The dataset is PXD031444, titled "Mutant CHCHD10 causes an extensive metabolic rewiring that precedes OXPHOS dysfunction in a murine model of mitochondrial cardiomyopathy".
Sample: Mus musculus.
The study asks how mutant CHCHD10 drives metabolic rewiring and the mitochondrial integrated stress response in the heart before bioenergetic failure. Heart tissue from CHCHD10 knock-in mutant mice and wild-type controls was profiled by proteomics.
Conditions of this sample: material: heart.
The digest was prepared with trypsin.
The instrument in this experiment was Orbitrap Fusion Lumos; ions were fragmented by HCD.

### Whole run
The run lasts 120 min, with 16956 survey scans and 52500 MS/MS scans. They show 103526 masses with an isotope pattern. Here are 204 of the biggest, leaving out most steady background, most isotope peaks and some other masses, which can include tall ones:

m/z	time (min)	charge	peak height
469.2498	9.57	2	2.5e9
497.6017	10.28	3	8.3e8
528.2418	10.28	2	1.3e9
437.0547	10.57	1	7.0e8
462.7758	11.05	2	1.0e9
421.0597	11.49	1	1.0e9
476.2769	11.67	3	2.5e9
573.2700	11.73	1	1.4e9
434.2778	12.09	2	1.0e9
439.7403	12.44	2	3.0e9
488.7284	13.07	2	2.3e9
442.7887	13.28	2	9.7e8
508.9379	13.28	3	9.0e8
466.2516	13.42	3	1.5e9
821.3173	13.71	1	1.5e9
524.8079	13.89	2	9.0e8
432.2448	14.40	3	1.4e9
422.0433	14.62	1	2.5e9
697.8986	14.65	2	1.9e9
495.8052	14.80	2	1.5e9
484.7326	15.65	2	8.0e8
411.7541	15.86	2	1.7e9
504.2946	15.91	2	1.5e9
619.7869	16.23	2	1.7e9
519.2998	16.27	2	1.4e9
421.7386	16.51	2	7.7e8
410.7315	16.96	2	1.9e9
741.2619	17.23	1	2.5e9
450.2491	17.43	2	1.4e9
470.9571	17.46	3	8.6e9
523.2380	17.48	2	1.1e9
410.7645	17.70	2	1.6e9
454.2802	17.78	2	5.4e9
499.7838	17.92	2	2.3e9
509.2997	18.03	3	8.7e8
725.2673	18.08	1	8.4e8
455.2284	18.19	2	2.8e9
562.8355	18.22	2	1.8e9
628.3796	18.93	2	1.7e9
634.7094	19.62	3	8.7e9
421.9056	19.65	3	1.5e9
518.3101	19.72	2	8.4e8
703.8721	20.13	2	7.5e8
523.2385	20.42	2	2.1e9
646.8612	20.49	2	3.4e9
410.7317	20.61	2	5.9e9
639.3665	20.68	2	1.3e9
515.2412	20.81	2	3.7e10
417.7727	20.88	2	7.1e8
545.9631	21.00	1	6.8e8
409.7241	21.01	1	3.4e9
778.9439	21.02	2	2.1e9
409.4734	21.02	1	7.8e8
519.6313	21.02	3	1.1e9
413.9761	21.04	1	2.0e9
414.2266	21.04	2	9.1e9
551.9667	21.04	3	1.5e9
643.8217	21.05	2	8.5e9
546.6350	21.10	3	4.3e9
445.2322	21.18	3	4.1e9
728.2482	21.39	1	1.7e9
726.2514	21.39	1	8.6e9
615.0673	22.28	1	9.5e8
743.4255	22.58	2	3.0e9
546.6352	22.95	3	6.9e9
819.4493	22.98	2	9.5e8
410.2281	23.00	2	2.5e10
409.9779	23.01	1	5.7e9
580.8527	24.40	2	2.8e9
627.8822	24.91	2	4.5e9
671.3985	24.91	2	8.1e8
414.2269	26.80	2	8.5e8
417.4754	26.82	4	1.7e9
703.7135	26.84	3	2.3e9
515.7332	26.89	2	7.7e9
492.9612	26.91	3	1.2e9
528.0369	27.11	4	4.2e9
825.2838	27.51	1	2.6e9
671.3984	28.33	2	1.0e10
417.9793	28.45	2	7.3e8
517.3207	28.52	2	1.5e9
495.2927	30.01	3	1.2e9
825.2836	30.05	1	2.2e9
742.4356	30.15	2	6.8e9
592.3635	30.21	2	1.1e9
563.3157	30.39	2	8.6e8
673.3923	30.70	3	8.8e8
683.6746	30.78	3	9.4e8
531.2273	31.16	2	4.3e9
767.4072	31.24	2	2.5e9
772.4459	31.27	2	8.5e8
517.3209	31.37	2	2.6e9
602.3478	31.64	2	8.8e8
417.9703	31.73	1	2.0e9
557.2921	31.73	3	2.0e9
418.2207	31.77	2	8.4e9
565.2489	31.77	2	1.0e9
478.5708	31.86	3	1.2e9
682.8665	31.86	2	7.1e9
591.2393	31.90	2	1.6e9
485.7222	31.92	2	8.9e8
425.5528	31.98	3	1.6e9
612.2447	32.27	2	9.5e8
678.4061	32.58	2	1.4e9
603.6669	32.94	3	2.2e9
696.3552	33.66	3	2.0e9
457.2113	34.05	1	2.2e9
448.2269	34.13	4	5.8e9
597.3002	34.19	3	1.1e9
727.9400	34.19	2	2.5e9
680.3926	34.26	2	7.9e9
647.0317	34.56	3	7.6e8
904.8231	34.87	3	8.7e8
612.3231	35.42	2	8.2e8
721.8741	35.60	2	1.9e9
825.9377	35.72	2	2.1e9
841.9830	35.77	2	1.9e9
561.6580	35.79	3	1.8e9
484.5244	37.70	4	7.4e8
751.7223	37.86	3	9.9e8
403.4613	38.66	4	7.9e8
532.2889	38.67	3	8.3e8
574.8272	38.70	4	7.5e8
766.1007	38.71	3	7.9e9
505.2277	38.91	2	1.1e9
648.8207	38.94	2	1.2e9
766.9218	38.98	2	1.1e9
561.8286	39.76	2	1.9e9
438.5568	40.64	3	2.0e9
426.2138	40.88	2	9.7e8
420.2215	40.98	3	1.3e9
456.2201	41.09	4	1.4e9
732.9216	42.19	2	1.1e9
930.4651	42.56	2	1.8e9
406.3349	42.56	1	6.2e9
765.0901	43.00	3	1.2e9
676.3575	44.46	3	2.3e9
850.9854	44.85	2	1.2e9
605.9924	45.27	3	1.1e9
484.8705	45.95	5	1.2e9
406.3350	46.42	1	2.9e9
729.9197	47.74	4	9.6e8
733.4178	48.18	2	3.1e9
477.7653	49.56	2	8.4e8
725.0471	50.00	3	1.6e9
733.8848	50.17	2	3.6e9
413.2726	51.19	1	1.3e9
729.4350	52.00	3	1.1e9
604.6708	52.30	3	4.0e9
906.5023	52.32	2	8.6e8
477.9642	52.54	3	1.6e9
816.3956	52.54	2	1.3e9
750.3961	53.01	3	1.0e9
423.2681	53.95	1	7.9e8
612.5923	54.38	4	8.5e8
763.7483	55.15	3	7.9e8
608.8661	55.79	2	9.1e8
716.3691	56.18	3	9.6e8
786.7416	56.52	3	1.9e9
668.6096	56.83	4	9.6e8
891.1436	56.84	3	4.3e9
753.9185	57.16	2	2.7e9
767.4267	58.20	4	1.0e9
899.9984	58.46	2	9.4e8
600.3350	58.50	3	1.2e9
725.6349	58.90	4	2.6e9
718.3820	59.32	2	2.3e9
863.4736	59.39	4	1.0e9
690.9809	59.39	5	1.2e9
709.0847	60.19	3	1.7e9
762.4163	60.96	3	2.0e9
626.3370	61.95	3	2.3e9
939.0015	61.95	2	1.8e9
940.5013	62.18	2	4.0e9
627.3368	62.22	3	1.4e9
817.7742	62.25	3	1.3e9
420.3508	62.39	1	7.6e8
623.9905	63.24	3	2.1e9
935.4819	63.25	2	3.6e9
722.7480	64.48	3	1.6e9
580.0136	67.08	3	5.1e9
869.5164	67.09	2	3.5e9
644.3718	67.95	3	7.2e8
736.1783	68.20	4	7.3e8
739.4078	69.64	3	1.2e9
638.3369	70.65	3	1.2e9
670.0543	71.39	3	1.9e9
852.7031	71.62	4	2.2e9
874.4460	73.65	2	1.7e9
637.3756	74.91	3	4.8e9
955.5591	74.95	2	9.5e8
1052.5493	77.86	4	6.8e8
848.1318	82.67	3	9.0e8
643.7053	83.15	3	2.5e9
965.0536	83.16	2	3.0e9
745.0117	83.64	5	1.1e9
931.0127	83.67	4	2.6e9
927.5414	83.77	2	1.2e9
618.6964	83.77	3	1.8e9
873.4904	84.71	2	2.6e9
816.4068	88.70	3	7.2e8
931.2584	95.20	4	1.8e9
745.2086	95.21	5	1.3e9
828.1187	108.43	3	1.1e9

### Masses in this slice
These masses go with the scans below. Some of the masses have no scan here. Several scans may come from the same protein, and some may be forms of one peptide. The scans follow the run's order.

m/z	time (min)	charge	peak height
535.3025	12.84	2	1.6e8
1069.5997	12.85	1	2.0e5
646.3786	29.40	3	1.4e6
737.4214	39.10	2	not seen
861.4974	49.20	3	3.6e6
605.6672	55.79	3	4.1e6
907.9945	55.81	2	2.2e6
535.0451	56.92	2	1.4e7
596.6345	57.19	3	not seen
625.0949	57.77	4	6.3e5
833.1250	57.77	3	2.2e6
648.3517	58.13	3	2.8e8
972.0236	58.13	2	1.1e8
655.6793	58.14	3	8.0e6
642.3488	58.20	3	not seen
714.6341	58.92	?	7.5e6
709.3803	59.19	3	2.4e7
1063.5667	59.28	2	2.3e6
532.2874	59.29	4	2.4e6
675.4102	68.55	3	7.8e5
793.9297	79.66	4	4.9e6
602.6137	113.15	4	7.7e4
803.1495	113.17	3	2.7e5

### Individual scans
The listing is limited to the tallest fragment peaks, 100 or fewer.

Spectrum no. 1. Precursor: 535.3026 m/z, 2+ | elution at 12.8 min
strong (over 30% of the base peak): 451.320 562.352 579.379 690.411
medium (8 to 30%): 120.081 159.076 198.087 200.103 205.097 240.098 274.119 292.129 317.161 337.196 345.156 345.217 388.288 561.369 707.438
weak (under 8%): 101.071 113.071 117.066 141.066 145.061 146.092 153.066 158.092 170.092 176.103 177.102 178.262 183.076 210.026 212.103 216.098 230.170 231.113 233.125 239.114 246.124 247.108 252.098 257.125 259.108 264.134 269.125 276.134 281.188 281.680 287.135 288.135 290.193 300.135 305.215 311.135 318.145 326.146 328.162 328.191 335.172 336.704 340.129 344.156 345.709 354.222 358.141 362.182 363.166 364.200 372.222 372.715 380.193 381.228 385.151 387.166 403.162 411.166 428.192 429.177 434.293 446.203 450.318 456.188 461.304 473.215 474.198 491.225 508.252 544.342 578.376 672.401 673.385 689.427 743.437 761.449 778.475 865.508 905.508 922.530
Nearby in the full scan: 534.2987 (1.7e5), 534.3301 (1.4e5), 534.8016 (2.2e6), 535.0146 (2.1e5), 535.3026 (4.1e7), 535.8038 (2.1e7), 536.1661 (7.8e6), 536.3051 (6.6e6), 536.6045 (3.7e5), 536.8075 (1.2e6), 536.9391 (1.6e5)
Best candidate: FGSAQQK[TMTpro]
Match probability: 99%
Source protein: Short-chain specific acyl-CoA dehydrogenase, mitochondrial (Acads, Q07417)
Peak assignments:
mz,ion
451.320,y1
579.379,y2
707.438,y3
778.475,y4
865.508,y5
922.530,y6
205.097,b2
292.129,b3
363.166,b4
491.225,b5
434.293,y1-NH3
561.369,y2-H2O
562.352,y2-NH3
689.427,y3-H2O
690.411,y3-NH3
761.449,y4-NH3
381.228,y4-NH3^2
905.508,y6-NH3
274.119,b3-H2O
345.156,b4-H2O
473.215,b5-H2O
474.198,b5-NH3
177.102,a2
264.134,a3
335.172,a4
117.066,GS-CO internal
141.066,SA-H2O internal
145.061,GS internal
159.076,SA internal
198.087,GSA-H2O internal
200.103,AQ internal
216.098,GSA internal
257.125,QQ internal
269.125,SAQ-H2O internal
287.135,SAQ internal
328.162,AQQ internal
344.156,GSAQ internal
101.071,immonium Q
120.081,immonium F
305.215,whole tag

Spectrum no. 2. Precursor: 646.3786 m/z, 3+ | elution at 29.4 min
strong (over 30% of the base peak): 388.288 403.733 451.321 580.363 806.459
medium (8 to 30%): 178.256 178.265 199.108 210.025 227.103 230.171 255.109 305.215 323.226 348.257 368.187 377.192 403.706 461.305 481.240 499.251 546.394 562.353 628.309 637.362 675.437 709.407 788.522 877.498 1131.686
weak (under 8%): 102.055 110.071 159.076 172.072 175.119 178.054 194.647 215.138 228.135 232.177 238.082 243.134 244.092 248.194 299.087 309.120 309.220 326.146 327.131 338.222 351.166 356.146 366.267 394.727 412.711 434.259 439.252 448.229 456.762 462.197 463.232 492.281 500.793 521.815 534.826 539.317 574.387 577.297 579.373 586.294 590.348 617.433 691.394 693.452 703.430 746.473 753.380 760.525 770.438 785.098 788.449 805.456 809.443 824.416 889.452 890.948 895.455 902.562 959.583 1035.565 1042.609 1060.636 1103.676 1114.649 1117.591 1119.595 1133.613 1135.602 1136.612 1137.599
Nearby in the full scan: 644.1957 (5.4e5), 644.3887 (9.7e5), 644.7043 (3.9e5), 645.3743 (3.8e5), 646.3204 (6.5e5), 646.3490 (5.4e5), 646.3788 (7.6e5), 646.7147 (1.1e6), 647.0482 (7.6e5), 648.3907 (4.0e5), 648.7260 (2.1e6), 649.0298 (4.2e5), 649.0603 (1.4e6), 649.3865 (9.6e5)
Best candidate: LK[TMTpro]ELNGTAPEEK[TMTpro]
Match probability: 99%
Source protein: Phospholipase A-2-activating protein (Plaa, P27612)
Peak assignments:
mz,ion
451.321,y1
580.363,y2
709.407,y3
806.459,y4
403.733,y4^2
877.498,y5
439.252,y5^2
1035.565,y7
546.394,b2
675.437,b3
338.222,b3^2
788.522,b4
902.562,b5
959.583,b6
1060.636,b7
562.353,y2-H2O
691.394,y3-H2O
788.449,y4-H2O
394.727,y4-H2O^2
521.815,b7-H2O^2
1114.649,b8-NH3
760.525,a4
159.076,GT internal
172.072,NG internal
199.108,PE-CO internal
215.138,EL-CO internal
227.103,PE internal
228.135,LN internal
243.134,EL internal
356.146,PEE internal
102.055,immonium E
305.215,whole tag

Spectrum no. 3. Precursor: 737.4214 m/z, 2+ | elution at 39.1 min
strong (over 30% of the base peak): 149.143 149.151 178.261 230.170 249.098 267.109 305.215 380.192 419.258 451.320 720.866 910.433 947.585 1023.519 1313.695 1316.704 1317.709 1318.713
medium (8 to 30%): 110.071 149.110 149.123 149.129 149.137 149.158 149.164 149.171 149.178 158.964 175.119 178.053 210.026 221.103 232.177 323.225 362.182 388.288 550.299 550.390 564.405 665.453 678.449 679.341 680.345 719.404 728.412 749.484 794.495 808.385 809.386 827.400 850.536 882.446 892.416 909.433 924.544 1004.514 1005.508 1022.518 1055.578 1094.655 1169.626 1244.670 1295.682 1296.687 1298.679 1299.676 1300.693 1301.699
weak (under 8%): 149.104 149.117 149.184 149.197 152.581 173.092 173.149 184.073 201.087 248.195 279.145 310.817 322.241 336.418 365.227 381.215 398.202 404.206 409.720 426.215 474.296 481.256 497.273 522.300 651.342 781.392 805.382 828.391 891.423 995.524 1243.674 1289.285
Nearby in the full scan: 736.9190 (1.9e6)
Best candidate: EHLFPTAQVK[TMTpro]
Match probability: 99%
Source protein: Short-chain specific acyl-CoA dehydrogenase, mitochondrial (Acads, Q07417)
Peak assignments:
mz,ion
451.320,y1
550.390,y2
678.449,y3
749.484,y4
850.536,y5
947.585,y6
474.296,y6^2
1094.655,y7
267.109,b2
380.192,b3
1023.519,b9
249.098,b2-H2O
362.182,b3-H2O
1005.508,b9-H2O
728.412,p-H2O^2
398.202,PTAQ internal
497.273,PTAQV internal
110.071,immonium H
305.215,whole tag

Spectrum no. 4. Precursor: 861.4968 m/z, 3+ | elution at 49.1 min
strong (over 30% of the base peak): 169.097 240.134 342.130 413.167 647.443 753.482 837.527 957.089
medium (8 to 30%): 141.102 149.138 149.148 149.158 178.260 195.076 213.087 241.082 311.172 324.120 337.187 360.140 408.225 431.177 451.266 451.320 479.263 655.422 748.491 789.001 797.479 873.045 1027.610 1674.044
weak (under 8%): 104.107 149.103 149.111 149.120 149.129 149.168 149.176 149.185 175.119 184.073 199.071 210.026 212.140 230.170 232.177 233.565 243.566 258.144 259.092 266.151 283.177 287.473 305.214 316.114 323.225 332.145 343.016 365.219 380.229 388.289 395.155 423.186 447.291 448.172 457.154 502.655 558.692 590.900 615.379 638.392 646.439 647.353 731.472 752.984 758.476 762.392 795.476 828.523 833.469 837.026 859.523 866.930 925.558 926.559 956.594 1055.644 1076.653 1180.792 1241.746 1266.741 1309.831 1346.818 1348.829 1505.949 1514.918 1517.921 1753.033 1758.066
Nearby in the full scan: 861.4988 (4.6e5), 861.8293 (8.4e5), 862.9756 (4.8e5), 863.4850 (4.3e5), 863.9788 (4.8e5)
Best candidate: [Acetyl]-SETAPAAPAAPAPVEK[TMTpro]TPVK[TMTpro]
Match probability: 99%
Source protein: Histone H1.3 (H1-3, P43277)
Peak assignments:
mz,ion
451.320,y1
647.443,y3
748.491,y4
1180.792,y5
590.900,y5^2
1309.831,y6
655.422,y6^2
1505.949,y8
753.482,y8^2
789.001,y9^2
1674.044,y10
837.527,y10^2
873.045,y11^2
957.089,y13^2
1076.653,y16^2
259.092,b2
360.140,b3
431.177,b4
828.523,y10-H2O^2
241.082,b2-H2O
342.130,b3-H2O
413.167,b4-H2O
332.145,a3
141.102,AP-CO internal
169.097,AP internal
240.134,APA internal
266.151,PAP internal
311.172,APAA internal
337.187,PAAP internal
365.219,PAPV internal
408.225,PAAPA internal
479.263,PAAPAA internal
758.476,PVEK[TMTpro] internal
859.523,PVEK[TMTpro]T internal
926.559,PAPVEK[TMTpro] internal
305.214,whole tag

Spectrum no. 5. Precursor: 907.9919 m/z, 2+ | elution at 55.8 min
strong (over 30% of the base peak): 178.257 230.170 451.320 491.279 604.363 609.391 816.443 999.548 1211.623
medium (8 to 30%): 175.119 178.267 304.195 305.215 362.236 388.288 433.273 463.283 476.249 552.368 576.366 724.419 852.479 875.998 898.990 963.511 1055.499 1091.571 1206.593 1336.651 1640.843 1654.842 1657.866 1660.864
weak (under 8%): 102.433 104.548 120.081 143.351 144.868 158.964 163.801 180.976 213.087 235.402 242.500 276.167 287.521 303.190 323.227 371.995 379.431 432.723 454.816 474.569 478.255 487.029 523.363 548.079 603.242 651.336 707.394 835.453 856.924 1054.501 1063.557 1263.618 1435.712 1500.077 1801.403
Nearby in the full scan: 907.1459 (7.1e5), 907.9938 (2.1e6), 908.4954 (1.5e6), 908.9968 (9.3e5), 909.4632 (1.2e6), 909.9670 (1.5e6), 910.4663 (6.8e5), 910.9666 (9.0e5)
Best candidate: [TMTpro]-GELPDFQDGTK[TMTpro]
Match probability: 99%
Source protein: AH receptor-interacting protein (Aip, O08915)
Peak assignments:
mz,ion
451.320,y1
552.368,y2
609.391,y3
724.419,y4
852.479,y5
999.548,y6
1211.623,y8
362.236,b1
491.279,b2
604.363,b3
816.443,b5
963.511,b6
1091.571,b7
1206.593,b8
1263.618,b9
707.394,y4-NH3
835.453,y5-NH3
463.283,a2
576.366,a3
898.990,p-H2O^2
213.087,PD internal
603.242,PDFQD internal
120.081,immonium F
305.215,whole tag

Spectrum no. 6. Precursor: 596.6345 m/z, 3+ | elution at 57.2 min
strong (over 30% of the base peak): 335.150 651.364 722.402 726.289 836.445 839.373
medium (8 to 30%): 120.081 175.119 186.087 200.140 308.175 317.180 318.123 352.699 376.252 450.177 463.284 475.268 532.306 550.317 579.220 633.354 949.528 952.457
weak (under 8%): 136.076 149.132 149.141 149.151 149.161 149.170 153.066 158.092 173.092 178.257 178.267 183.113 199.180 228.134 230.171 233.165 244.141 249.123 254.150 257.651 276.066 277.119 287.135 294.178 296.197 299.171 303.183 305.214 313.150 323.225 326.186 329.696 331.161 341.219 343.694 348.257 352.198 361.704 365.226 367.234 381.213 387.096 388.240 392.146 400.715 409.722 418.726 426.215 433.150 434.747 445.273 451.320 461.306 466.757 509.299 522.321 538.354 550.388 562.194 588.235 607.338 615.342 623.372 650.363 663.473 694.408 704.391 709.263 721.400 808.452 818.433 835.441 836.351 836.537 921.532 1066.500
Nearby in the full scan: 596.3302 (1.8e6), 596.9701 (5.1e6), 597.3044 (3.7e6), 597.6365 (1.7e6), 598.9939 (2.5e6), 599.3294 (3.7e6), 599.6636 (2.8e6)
Best candidate: [TMTpro]-ASSTANLIFEDC[Carbamidomethyl]R
Match probability: 99%
Source protein: Short-chain specific acyl-CoA dehydrogenase, mitochondrial (Acads, Q07417)
Peak assignments:
mz,ion
175.119,y1
335.150,y2
450.177,y3
579.220,y4
726.289,y5
839.373,y6
952.457,y7
1066.500,y8
376.252,b1
463.284,b2
550.317,b3
651.364,b4
722.402,b5
836.445,b6
949.528,b7
158.092,y1-NH3
318.123,y2-NH3
433.150,y3-NH3
562.194,y4-NH3
709.263,y5-NH3
445.273,b2-H2O
532.306,b3-H2O
633.354,b4-H2O
704.391,b5-H2O
818.433,b6-H2O
348.257,a1
522.321,a3
623.372,a4
694.408,a5
808.452,a6
921.532,a7
173.092,TA internal
186.087,AN internal
200.140,NL-CO internal
228.134,NL internal
249.123,FE-CO internal
276.066,DC[Carbamidomethyl] internal
277.119,FE internal
287.135,TAN internal
299.171,ANL internal
341.219,NLI internal
392.146,FED internal
120.081,immonium F
305.214,whole tag

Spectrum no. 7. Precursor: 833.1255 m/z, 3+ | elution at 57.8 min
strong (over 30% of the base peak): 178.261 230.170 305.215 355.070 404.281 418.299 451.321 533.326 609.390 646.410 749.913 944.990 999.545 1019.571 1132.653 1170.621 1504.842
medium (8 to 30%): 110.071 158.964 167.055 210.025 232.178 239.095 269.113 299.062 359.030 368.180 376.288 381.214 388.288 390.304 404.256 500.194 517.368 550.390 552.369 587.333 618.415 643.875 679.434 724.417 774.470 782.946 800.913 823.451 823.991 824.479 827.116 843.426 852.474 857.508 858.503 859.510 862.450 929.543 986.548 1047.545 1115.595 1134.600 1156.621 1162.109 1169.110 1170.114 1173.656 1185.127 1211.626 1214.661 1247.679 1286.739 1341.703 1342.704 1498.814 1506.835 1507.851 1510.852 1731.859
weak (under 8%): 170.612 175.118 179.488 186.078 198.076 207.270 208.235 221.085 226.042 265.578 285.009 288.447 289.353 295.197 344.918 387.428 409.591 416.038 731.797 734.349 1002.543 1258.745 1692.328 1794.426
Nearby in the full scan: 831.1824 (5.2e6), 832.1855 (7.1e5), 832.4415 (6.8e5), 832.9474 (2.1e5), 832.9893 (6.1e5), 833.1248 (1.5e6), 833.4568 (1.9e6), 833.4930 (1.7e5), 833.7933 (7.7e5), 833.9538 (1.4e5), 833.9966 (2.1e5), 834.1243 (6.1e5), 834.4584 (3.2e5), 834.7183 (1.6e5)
Relative to scan 5, this peptide measures about 682.39 Da heavier. The peaks in common include that scan's y1, y2, y3, y4, y5, y6 and y8. Shifted by that mass: that scan's b2 to 1173.656 (b8 here), b3 to 1286.739 (b9 here), b5 to 1498.814 (b11 here).
Best candidate: [TMTpro]-VIQEGRGELPDFQDGTK[TMTpro]
Match probability: 98%
Source protein: AH receptor-interacting protein (Aip, O08915)
Peak assignments:
mz,ion
451.321,y1
552.369,y2
609.390,y3
724.417,y4
852.474,y5
999.545,y6
1211.626,y8
862.450,y13^2
1047.545,y16^2
404.281,b1
517.368,b2
774.470,b4
1173.656,b8
587.333,b8^2
1286.739,b9
643.875,b9^2
1498.814,b11
749.913,b11^2
823.451,b12^2
944.990,b14^2
1156.621,b8-NH3
376.288,a1
1258.745,a9
827.116,p-H2O^3
305.215,whole tag
Likely also present: [TMTpro]-IDLPNEEVK[TMTpro] (2+, m/z 832.99): b2 533.326, y2 550.390, b3 646.410, y3 679.434, b5 857.508, b6 986.548, y6 1019.571, b7 1115.595, y7 1132.653, b8 1214.661, y8 1247.679

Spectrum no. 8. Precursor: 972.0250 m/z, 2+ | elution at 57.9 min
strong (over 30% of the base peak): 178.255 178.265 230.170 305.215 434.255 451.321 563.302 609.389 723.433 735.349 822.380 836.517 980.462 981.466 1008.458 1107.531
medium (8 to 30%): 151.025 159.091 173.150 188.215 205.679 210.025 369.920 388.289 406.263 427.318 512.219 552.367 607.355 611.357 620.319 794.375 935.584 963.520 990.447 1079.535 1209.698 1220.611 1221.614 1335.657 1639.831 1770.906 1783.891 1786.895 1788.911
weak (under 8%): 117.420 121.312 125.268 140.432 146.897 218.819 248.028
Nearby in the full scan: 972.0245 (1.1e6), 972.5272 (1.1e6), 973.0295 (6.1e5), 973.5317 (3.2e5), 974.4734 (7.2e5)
Best candidate: [TMTpro]-EEGDSWVLNGTK[TMTpro]
Match probability: 99%
Source protein: Short-chain specific acyl-CoA dehydrogenase, mitochondrial (Acads, Q07417)
Peak assignments:
mz,ion
451.321,y1
552.367,y2
609.389,y3
723.433,y4
836.517,y5
935.584,y6
434.255,b1
563.302,b2
620.319,b3
735.349,b4
822.380,b5
1008.458,b6
1107.531,b7
1220.611,b8
990.447,b6-H2O
406.263,a1
980.462,a6
1079.535,a7
159.091,immonium W
305.215,whole tag
981.466,a6+i
1221.614,b8+i

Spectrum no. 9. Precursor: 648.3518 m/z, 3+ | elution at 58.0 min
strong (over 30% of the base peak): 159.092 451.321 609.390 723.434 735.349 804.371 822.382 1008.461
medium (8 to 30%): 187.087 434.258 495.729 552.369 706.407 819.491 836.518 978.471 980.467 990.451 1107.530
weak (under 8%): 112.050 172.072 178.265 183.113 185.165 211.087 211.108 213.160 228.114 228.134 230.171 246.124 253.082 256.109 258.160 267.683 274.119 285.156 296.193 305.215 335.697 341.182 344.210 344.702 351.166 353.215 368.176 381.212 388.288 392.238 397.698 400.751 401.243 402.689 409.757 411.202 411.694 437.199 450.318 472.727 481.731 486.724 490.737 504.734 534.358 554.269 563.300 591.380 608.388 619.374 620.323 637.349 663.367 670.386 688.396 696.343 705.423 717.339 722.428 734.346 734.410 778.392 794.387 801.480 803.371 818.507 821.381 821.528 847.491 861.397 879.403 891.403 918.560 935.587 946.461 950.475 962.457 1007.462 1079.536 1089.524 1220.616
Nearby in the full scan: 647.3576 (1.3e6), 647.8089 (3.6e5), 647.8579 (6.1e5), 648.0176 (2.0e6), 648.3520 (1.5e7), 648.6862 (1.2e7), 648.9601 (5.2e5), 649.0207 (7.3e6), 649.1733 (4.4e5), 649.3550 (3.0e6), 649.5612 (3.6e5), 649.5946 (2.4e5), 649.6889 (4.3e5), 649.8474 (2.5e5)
The same neutral mass as scan 8, at another charge and at about the same time. The peaks in common include that scan's b7, b8, y1, y2, y3, y4, y5 and y6.
Best candidate: [TMTpro]-EEGDSWVLNGTK[TMTpro]
Match probability: 99%
Source protein: Short-chain specific acyl-CoA dehydrogenase, mitochondrial (Acads, Q07417)
Peak assignments:
mz,ion
451.321,y1
552.369,y2
609.390,y3
723.434,y4
836.518,y5
935.587,y6
434.258,b1
563.300,b2
620.323,b3
735.349,b4
822.382,b5
1008.461,b6
1107.530,b7
1220.616,b8
534.358,y2-H2O
267.683,y2-H2O^2
591.380,y3-H2O
296.193,y3-H2O^2
705.423,y4-H2O
706.407,y4-NH3
353.215,y4-H2O^2
818.507,y5-H2O
819.491,y5-NH3
409.757,y5-H2O^2
918.560,y6-NH3
717.339,b4-H2O
804.371,b5-H2O
990.451,b6-H2O
1089.524,b7-H2O
794.387,a5
980.467,a6
1079.536,a7
172.072,NG internal
185.165,VL-CO internal
213.160,VL internal
228.134,LN internal
246.124,SW-CO internal
256.109,SW-H2O internal
274.119,SW internal
285.156,LNG internal
159.092,immonium W
305.215,whole tag

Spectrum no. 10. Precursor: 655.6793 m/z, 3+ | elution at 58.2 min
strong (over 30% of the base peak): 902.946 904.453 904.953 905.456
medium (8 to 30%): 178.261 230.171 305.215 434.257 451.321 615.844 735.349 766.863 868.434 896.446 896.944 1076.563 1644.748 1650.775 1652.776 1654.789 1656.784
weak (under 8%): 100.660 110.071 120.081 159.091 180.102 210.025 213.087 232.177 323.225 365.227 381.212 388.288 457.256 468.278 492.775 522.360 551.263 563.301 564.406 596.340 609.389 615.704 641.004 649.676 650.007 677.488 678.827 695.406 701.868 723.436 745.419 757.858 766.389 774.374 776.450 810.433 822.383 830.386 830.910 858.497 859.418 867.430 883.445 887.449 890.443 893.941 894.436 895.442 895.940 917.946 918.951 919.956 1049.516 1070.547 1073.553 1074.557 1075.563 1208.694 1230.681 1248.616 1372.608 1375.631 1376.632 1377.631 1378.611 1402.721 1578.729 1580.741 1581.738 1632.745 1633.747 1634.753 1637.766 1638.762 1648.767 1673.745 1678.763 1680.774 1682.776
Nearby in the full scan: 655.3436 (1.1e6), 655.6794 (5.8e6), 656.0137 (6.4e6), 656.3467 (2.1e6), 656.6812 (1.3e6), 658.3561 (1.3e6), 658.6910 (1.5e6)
Best candidate: unknown

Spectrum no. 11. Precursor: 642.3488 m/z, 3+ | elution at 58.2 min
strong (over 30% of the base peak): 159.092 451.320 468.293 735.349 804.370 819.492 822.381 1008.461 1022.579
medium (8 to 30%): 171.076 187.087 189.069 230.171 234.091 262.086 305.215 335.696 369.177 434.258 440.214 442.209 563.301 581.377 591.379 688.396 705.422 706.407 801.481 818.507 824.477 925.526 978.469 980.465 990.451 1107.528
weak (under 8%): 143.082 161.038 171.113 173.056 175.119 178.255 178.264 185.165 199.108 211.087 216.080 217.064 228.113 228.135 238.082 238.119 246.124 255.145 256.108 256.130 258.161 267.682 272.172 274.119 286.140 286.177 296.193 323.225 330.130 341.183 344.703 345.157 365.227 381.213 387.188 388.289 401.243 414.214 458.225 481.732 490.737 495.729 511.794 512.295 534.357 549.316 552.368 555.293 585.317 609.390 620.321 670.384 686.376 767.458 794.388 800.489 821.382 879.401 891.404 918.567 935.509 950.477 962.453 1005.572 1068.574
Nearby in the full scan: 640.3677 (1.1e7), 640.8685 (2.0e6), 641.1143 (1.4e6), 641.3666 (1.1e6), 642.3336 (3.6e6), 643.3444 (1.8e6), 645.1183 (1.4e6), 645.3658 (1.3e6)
Best candidate: no reliable match

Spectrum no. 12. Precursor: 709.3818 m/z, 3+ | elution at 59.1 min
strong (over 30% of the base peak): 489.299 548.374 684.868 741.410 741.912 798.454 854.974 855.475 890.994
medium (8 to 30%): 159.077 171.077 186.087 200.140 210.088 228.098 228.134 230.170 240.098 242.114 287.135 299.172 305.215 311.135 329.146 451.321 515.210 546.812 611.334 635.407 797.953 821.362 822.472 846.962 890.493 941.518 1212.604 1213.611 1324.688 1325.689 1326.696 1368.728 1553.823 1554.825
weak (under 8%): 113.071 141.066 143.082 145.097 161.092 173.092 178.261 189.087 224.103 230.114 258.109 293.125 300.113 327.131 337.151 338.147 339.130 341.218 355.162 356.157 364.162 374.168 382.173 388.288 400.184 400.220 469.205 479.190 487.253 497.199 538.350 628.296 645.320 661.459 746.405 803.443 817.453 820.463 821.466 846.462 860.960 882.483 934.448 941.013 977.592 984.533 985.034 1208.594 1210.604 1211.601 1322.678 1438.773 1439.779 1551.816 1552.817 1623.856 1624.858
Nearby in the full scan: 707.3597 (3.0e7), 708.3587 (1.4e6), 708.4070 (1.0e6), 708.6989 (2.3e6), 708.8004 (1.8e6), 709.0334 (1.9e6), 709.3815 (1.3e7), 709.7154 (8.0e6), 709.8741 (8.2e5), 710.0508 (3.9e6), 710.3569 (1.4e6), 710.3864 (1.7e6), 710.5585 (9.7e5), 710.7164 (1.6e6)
Best candidate: ASSTANLIFEDC[Carbamidomethyl]RIPK[TMTpro]
Match probability: 99%
Source protein: Short-chain specific acyl-CoA dehydrogenase, mitochondrial (Acads, Q07417)
Peak assignments:
mz,ion
451.321,y1
548.374,y2
661.459,y3
977.592,y5
489.299,y5^2
546.812,y6^2
611.334,y7^2
1368.728,y8
684.868,y8^2
741.410,y9^2
797.953,y10^2
854.974,y11^2
890.493,y12^2
941.013,y13^2
984.533,y14^2
159.077,b2
645.320,b7
846.462,y11-NH3^2
141.066,b2-H2O
228.098,b3-H2O
329.146,b4-H2O
400.184,b5-H2O
515.210,b6-NH3
628.296,b7-NH3
145.097,TA-CO internal
161.092,ST-CO internal
171.077,ST-H2O internal
173.092,TA internal
186.087,AN internal
189.087,ST internal
200.140,NL-CO internal
228.134,NL internal
287.135,TAN internal
299.172,ANL internal
341.218,NLI internal
374.168,STAN internal
400.220,TANL internal
305.215,whole tag
741.912,y9^2+i
798.454,y10^2+i
846.962,y11-NH3^2+i
855.475,y11^2+i
890.994,y12^2+i
985.034,y14^2+i

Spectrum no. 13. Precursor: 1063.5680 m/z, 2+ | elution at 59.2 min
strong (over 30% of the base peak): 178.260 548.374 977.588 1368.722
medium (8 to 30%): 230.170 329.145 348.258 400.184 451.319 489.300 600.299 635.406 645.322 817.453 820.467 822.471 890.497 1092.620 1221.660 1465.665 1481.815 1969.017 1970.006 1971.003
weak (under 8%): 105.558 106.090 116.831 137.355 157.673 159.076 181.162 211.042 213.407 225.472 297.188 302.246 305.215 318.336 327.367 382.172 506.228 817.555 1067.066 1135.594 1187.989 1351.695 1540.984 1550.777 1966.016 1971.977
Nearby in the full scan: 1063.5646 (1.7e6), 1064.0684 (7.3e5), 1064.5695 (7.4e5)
The same neutral mass as scan 12, at another charge and at about the same time. The peaks in common include scan 12's b2, b7, y1, y2, y5, y8 and y12^2.
Best candidate: ASSTANLIFEDC[Carbamidomethyl]RIPK[TMTpro]
Match probability: 99%
Source protein: Short-chain specific acyl-CoA dehydrogenase, mitochondrial (Acads, Q07417)
Peak assignments:
mz,ion
451.319,y1
548.374,y2
817.555,y4
977.588,y5
1092.620,y6
1221.660,y7
1368.722,y8
1481.815,y9
890.497,y12^2
159.076,b2
645.322,b7
1465.665,b13
1351.695,y8-NH3
329.145,b4-H2O
400.184,b5-H2O
305.215,whole tag

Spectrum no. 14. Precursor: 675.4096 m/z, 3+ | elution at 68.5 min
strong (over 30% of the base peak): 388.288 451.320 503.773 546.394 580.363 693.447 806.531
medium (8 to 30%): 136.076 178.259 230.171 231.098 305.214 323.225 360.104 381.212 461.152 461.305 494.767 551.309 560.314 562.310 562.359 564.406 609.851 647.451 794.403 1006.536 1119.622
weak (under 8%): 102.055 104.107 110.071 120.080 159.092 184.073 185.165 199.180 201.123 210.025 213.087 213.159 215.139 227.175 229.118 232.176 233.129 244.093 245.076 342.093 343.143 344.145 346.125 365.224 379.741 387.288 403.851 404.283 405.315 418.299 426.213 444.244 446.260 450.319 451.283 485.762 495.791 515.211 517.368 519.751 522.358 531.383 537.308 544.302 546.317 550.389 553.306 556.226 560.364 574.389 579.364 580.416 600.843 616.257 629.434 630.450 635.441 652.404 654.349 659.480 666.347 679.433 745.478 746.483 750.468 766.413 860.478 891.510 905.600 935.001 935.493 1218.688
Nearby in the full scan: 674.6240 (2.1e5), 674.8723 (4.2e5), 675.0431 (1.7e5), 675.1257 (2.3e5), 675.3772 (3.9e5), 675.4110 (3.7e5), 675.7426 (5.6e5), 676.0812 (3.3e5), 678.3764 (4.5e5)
Best candidate: K[TMTpro]LTEDDLVLLEK[TMTpro]
Match probability: 98%
Source protein: Phospholipase A-2-activating protein (Plaa, P27612)
Peak assignments:
mz,ion
451.320,y1
580.363,y2
693.447,y3
806.531,y4
905.600,y5
546.394,b2
891.510,b5
446.260,b5^2
1006.536,b6
503.773,b6^2
1119.622,b7
560.314,b7^2
1218.688,b8
609.851,b8^2
629.434,b3-H2O
379.741,b4-H2O^2
494.767,b6-H2O^2
551.309,b7-H2O^2
600.843,b8-H2O^2
405.315,a1
185.165,LV-CO internal
199.180,LL-CO internal
201.123,DL-CO internal
213.087,TE-H2O internal
213.159,LV internal
215.139,LT internal
227.175,LL internal
229.118,DL internal
231.098,TE internal
245.076,ED internal
342.093,EDD-H2O internal
344.145,DDL internal
346.125,TED internal
360.104,EDD internal
461.152,TEDD internal
102.055,immonium E
305.214,whole tag

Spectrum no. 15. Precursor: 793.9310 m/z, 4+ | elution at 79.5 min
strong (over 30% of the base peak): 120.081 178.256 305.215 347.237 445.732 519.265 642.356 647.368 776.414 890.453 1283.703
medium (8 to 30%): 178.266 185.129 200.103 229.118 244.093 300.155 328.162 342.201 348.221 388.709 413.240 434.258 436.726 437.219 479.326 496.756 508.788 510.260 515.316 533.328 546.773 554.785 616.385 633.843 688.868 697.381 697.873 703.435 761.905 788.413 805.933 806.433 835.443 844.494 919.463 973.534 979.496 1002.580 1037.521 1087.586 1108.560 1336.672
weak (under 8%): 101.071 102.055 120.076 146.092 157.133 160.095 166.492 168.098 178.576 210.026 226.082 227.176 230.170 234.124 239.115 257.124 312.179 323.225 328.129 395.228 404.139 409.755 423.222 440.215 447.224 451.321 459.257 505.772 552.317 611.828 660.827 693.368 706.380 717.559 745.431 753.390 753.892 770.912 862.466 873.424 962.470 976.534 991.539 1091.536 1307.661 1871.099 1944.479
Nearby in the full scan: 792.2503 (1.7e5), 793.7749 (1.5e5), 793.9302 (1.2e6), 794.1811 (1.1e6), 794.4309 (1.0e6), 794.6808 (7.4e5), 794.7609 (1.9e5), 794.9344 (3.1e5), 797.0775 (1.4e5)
Best candidate: unidentified

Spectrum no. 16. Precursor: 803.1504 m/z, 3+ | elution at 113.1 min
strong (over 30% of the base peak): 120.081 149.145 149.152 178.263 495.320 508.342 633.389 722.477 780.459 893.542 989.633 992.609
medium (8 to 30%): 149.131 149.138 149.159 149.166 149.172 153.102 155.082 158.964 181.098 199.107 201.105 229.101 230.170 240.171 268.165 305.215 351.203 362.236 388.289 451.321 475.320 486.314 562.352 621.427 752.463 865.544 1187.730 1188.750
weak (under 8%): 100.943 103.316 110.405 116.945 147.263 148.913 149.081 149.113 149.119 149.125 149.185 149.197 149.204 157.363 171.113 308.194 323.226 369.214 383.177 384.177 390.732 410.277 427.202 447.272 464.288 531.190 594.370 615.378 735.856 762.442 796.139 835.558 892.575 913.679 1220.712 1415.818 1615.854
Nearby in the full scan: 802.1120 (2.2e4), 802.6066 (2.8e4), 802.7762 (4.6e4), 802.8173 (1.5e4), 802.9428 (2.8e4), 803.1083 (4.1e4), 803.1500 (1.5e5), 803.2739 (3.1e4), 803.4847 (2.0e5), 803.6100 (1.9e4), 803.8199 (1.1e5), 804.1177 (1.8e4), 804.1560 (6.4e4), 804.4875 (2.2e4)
Best candidate: [TMTpro]-GISAFLVPMPTPGLTLGK[TMTpro]
Match probability: 99%
Source protein: Short-chain specific acyl-CoA dehydrogenase, mitochondrial (Acads, Q07417)
Peak assignments:
mz,ion
451.321,y1
508.342,y2
621.427,y3
722.477,y4
835.558,y5
892.575,y6
989.633,y7
495.320,y7^2
1187.730,y9
594.370,y9^2
1415.818,y11
362.236,b1
475.320,b2
562.352,b3
633.389,b4
780.459,b5
893.542,b6
992.609,b7
1220.712,b9
486.314,y7-H2O^2
615.378,b4-H2O
762.442,b5-H2O
752.463,a5
865.544,a6
155.082,PG internal
171.113,GL internal
181.098,PT-H2O internal
199.107,PT internal
201.105,PM-CO internal
229.101,PM internal
268.165,PGL internal
369.214,TPGL internal
427.202,PMPT internal
120.081,immonium F
305.215,whole tag

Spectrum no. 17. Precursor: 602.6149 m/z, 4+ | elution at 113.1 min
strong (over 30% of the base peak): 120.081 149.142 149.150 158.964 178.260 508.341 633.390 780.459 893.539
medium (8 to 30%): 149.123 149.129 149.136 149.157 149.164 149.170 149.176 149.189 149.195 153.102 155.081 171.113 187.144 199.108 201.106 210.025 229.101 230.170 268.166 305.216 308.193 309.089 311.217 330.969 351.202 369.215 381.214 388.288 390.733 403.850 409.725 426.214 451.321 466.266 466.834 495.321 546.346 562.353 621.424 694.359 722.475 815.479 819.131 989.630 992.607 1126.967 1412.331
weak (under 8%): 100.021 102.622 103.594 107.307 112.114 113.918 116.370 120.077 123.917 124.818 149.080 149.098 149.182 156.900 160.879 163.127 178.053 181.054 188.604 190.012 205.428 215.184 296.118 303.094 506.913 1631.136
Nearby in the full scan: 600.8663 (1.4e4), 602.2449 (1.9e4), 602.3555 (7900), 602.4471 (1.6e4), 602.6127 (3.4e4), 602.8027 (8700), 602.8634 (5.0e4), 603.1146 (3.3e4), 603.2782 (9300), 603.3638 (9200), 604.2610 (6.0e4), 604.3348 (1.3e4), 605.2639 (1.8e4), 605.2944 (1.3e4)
The same neutral mass as scan 16, at another charge and at about the same time. Recurring here: scan 16's b6, b7, y1, y2, y3, y4, y7 and y7^2.
Best candidate: [TMTpro]-GISAFLVPMPTPGLTLGK[TMTpro]
Match probability: 99%
Source protein: Short-chain specific acyl-CoA dehydrogenase, mitochondrial (Acads, Q07417)
Peak assignments:
mz,ion
451.321,y1
508.341,y2
621.424,y3
311.217,y3^2
722.475,y4
989.630,y7
495.321,y7^2
562.353,b3
633.390,b4
780.459,b5
893.539,b6
992.607,b7
268.166,PGL internal
369.215,TPGL internal
466.266,PTPGL internal
120.081,immonium F
305.216,whole tag

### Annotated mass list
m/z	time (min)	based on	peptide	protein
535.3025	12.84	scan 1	FGSAQQK[TMTpro]	Acads
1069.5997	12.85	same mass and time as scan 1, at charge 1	FGSAQQK[TMTpro]	Acads
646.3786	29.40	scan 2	LK[TMTpro]ELNGTAPEEK[TMTpro]	Plaa
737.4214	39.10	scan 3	EHLFPTAQVK[TMTpro]	Acads
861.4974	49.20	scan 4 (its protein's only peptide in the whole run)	[Acetyl]-SETAPAAPAAPAPVEK[TMTpro]TPVK[TMTpro]	H1-3 (rests on one peptide)
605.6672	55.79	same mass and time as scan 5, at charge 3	[TMTpro]-GELPDFQDGTK[TMTpro]	Aip
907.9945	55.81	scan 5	[TMTpro]-GELPDFQDGTK[TMTpro]	Aip
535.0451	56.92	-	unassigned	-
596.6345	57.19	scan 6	[TMTpro]-ASSTANLIFEDC[Carbamidomethyl]R	Acads
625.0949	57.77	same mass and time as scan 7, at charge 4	[TMTpro]-VIQEGRGELPDFQDGTK[TMTpro]	Aip
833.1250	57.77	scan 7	[TMTpro]-VIQEGRGELPDFQDGTK[TMTpro]	Aip
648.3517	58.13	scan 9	[TMTpro]-EEGDSWVLNGTK[TMTpro]	Acads
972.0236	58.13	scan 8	[TMTpro]-EEGDSWVLNGTK[TMTpro]	Acads
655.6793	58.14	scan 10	unassigned	-
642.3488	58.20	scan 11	unassigned	-
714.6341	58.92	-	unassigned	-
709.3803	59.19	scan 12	ASSTANLIFEDC[Carbamidomethyl]RIPK[TMTpro]	Acads
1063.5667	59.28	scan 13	ASSTANLIFEDC[Carbamidomethyl]RIPK[TMTpro]	Acads
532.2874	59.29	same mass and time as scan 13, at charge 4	ASSTANLIFEDC[Carbamidomethyl]RIPK[TMTpro]	Acads
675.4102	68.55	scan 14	K[TMTpro]LTEDDLVLLEK[TMTpro]	Plaa
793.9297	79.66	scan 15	unassigned	-
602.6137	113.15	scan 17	[TMTpro]-GISAFLVPMPTPGLTLGK[TMTpro]	Acads
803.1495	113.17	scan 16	[TMTpro]-GISAFLVPMPTPGLTLGK[TMTpro]	Acads

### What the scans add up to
- Scans 1, 3, 6, 8, 9, 12, 13, 16 and 17: 6 peptides of Short-chain specific acyl-CoA dehydrogenase, mitochondrial (Acads, Q07417). These scans cover residues 63-72, 130-136, 172-183, 209-226 and 235-250 of its 412 residues.
- Scans 2 and 14: 2 peptides of Phospholipase A-2-activating protein (Plaa, P27612). These scans cover residues 555-578 of its 794 residues.
- Scans 5 and 7: 2 peptides of AH receptor-interacting protein (Aip, O08915). These scans cover residues 17-33 of its 330 residues.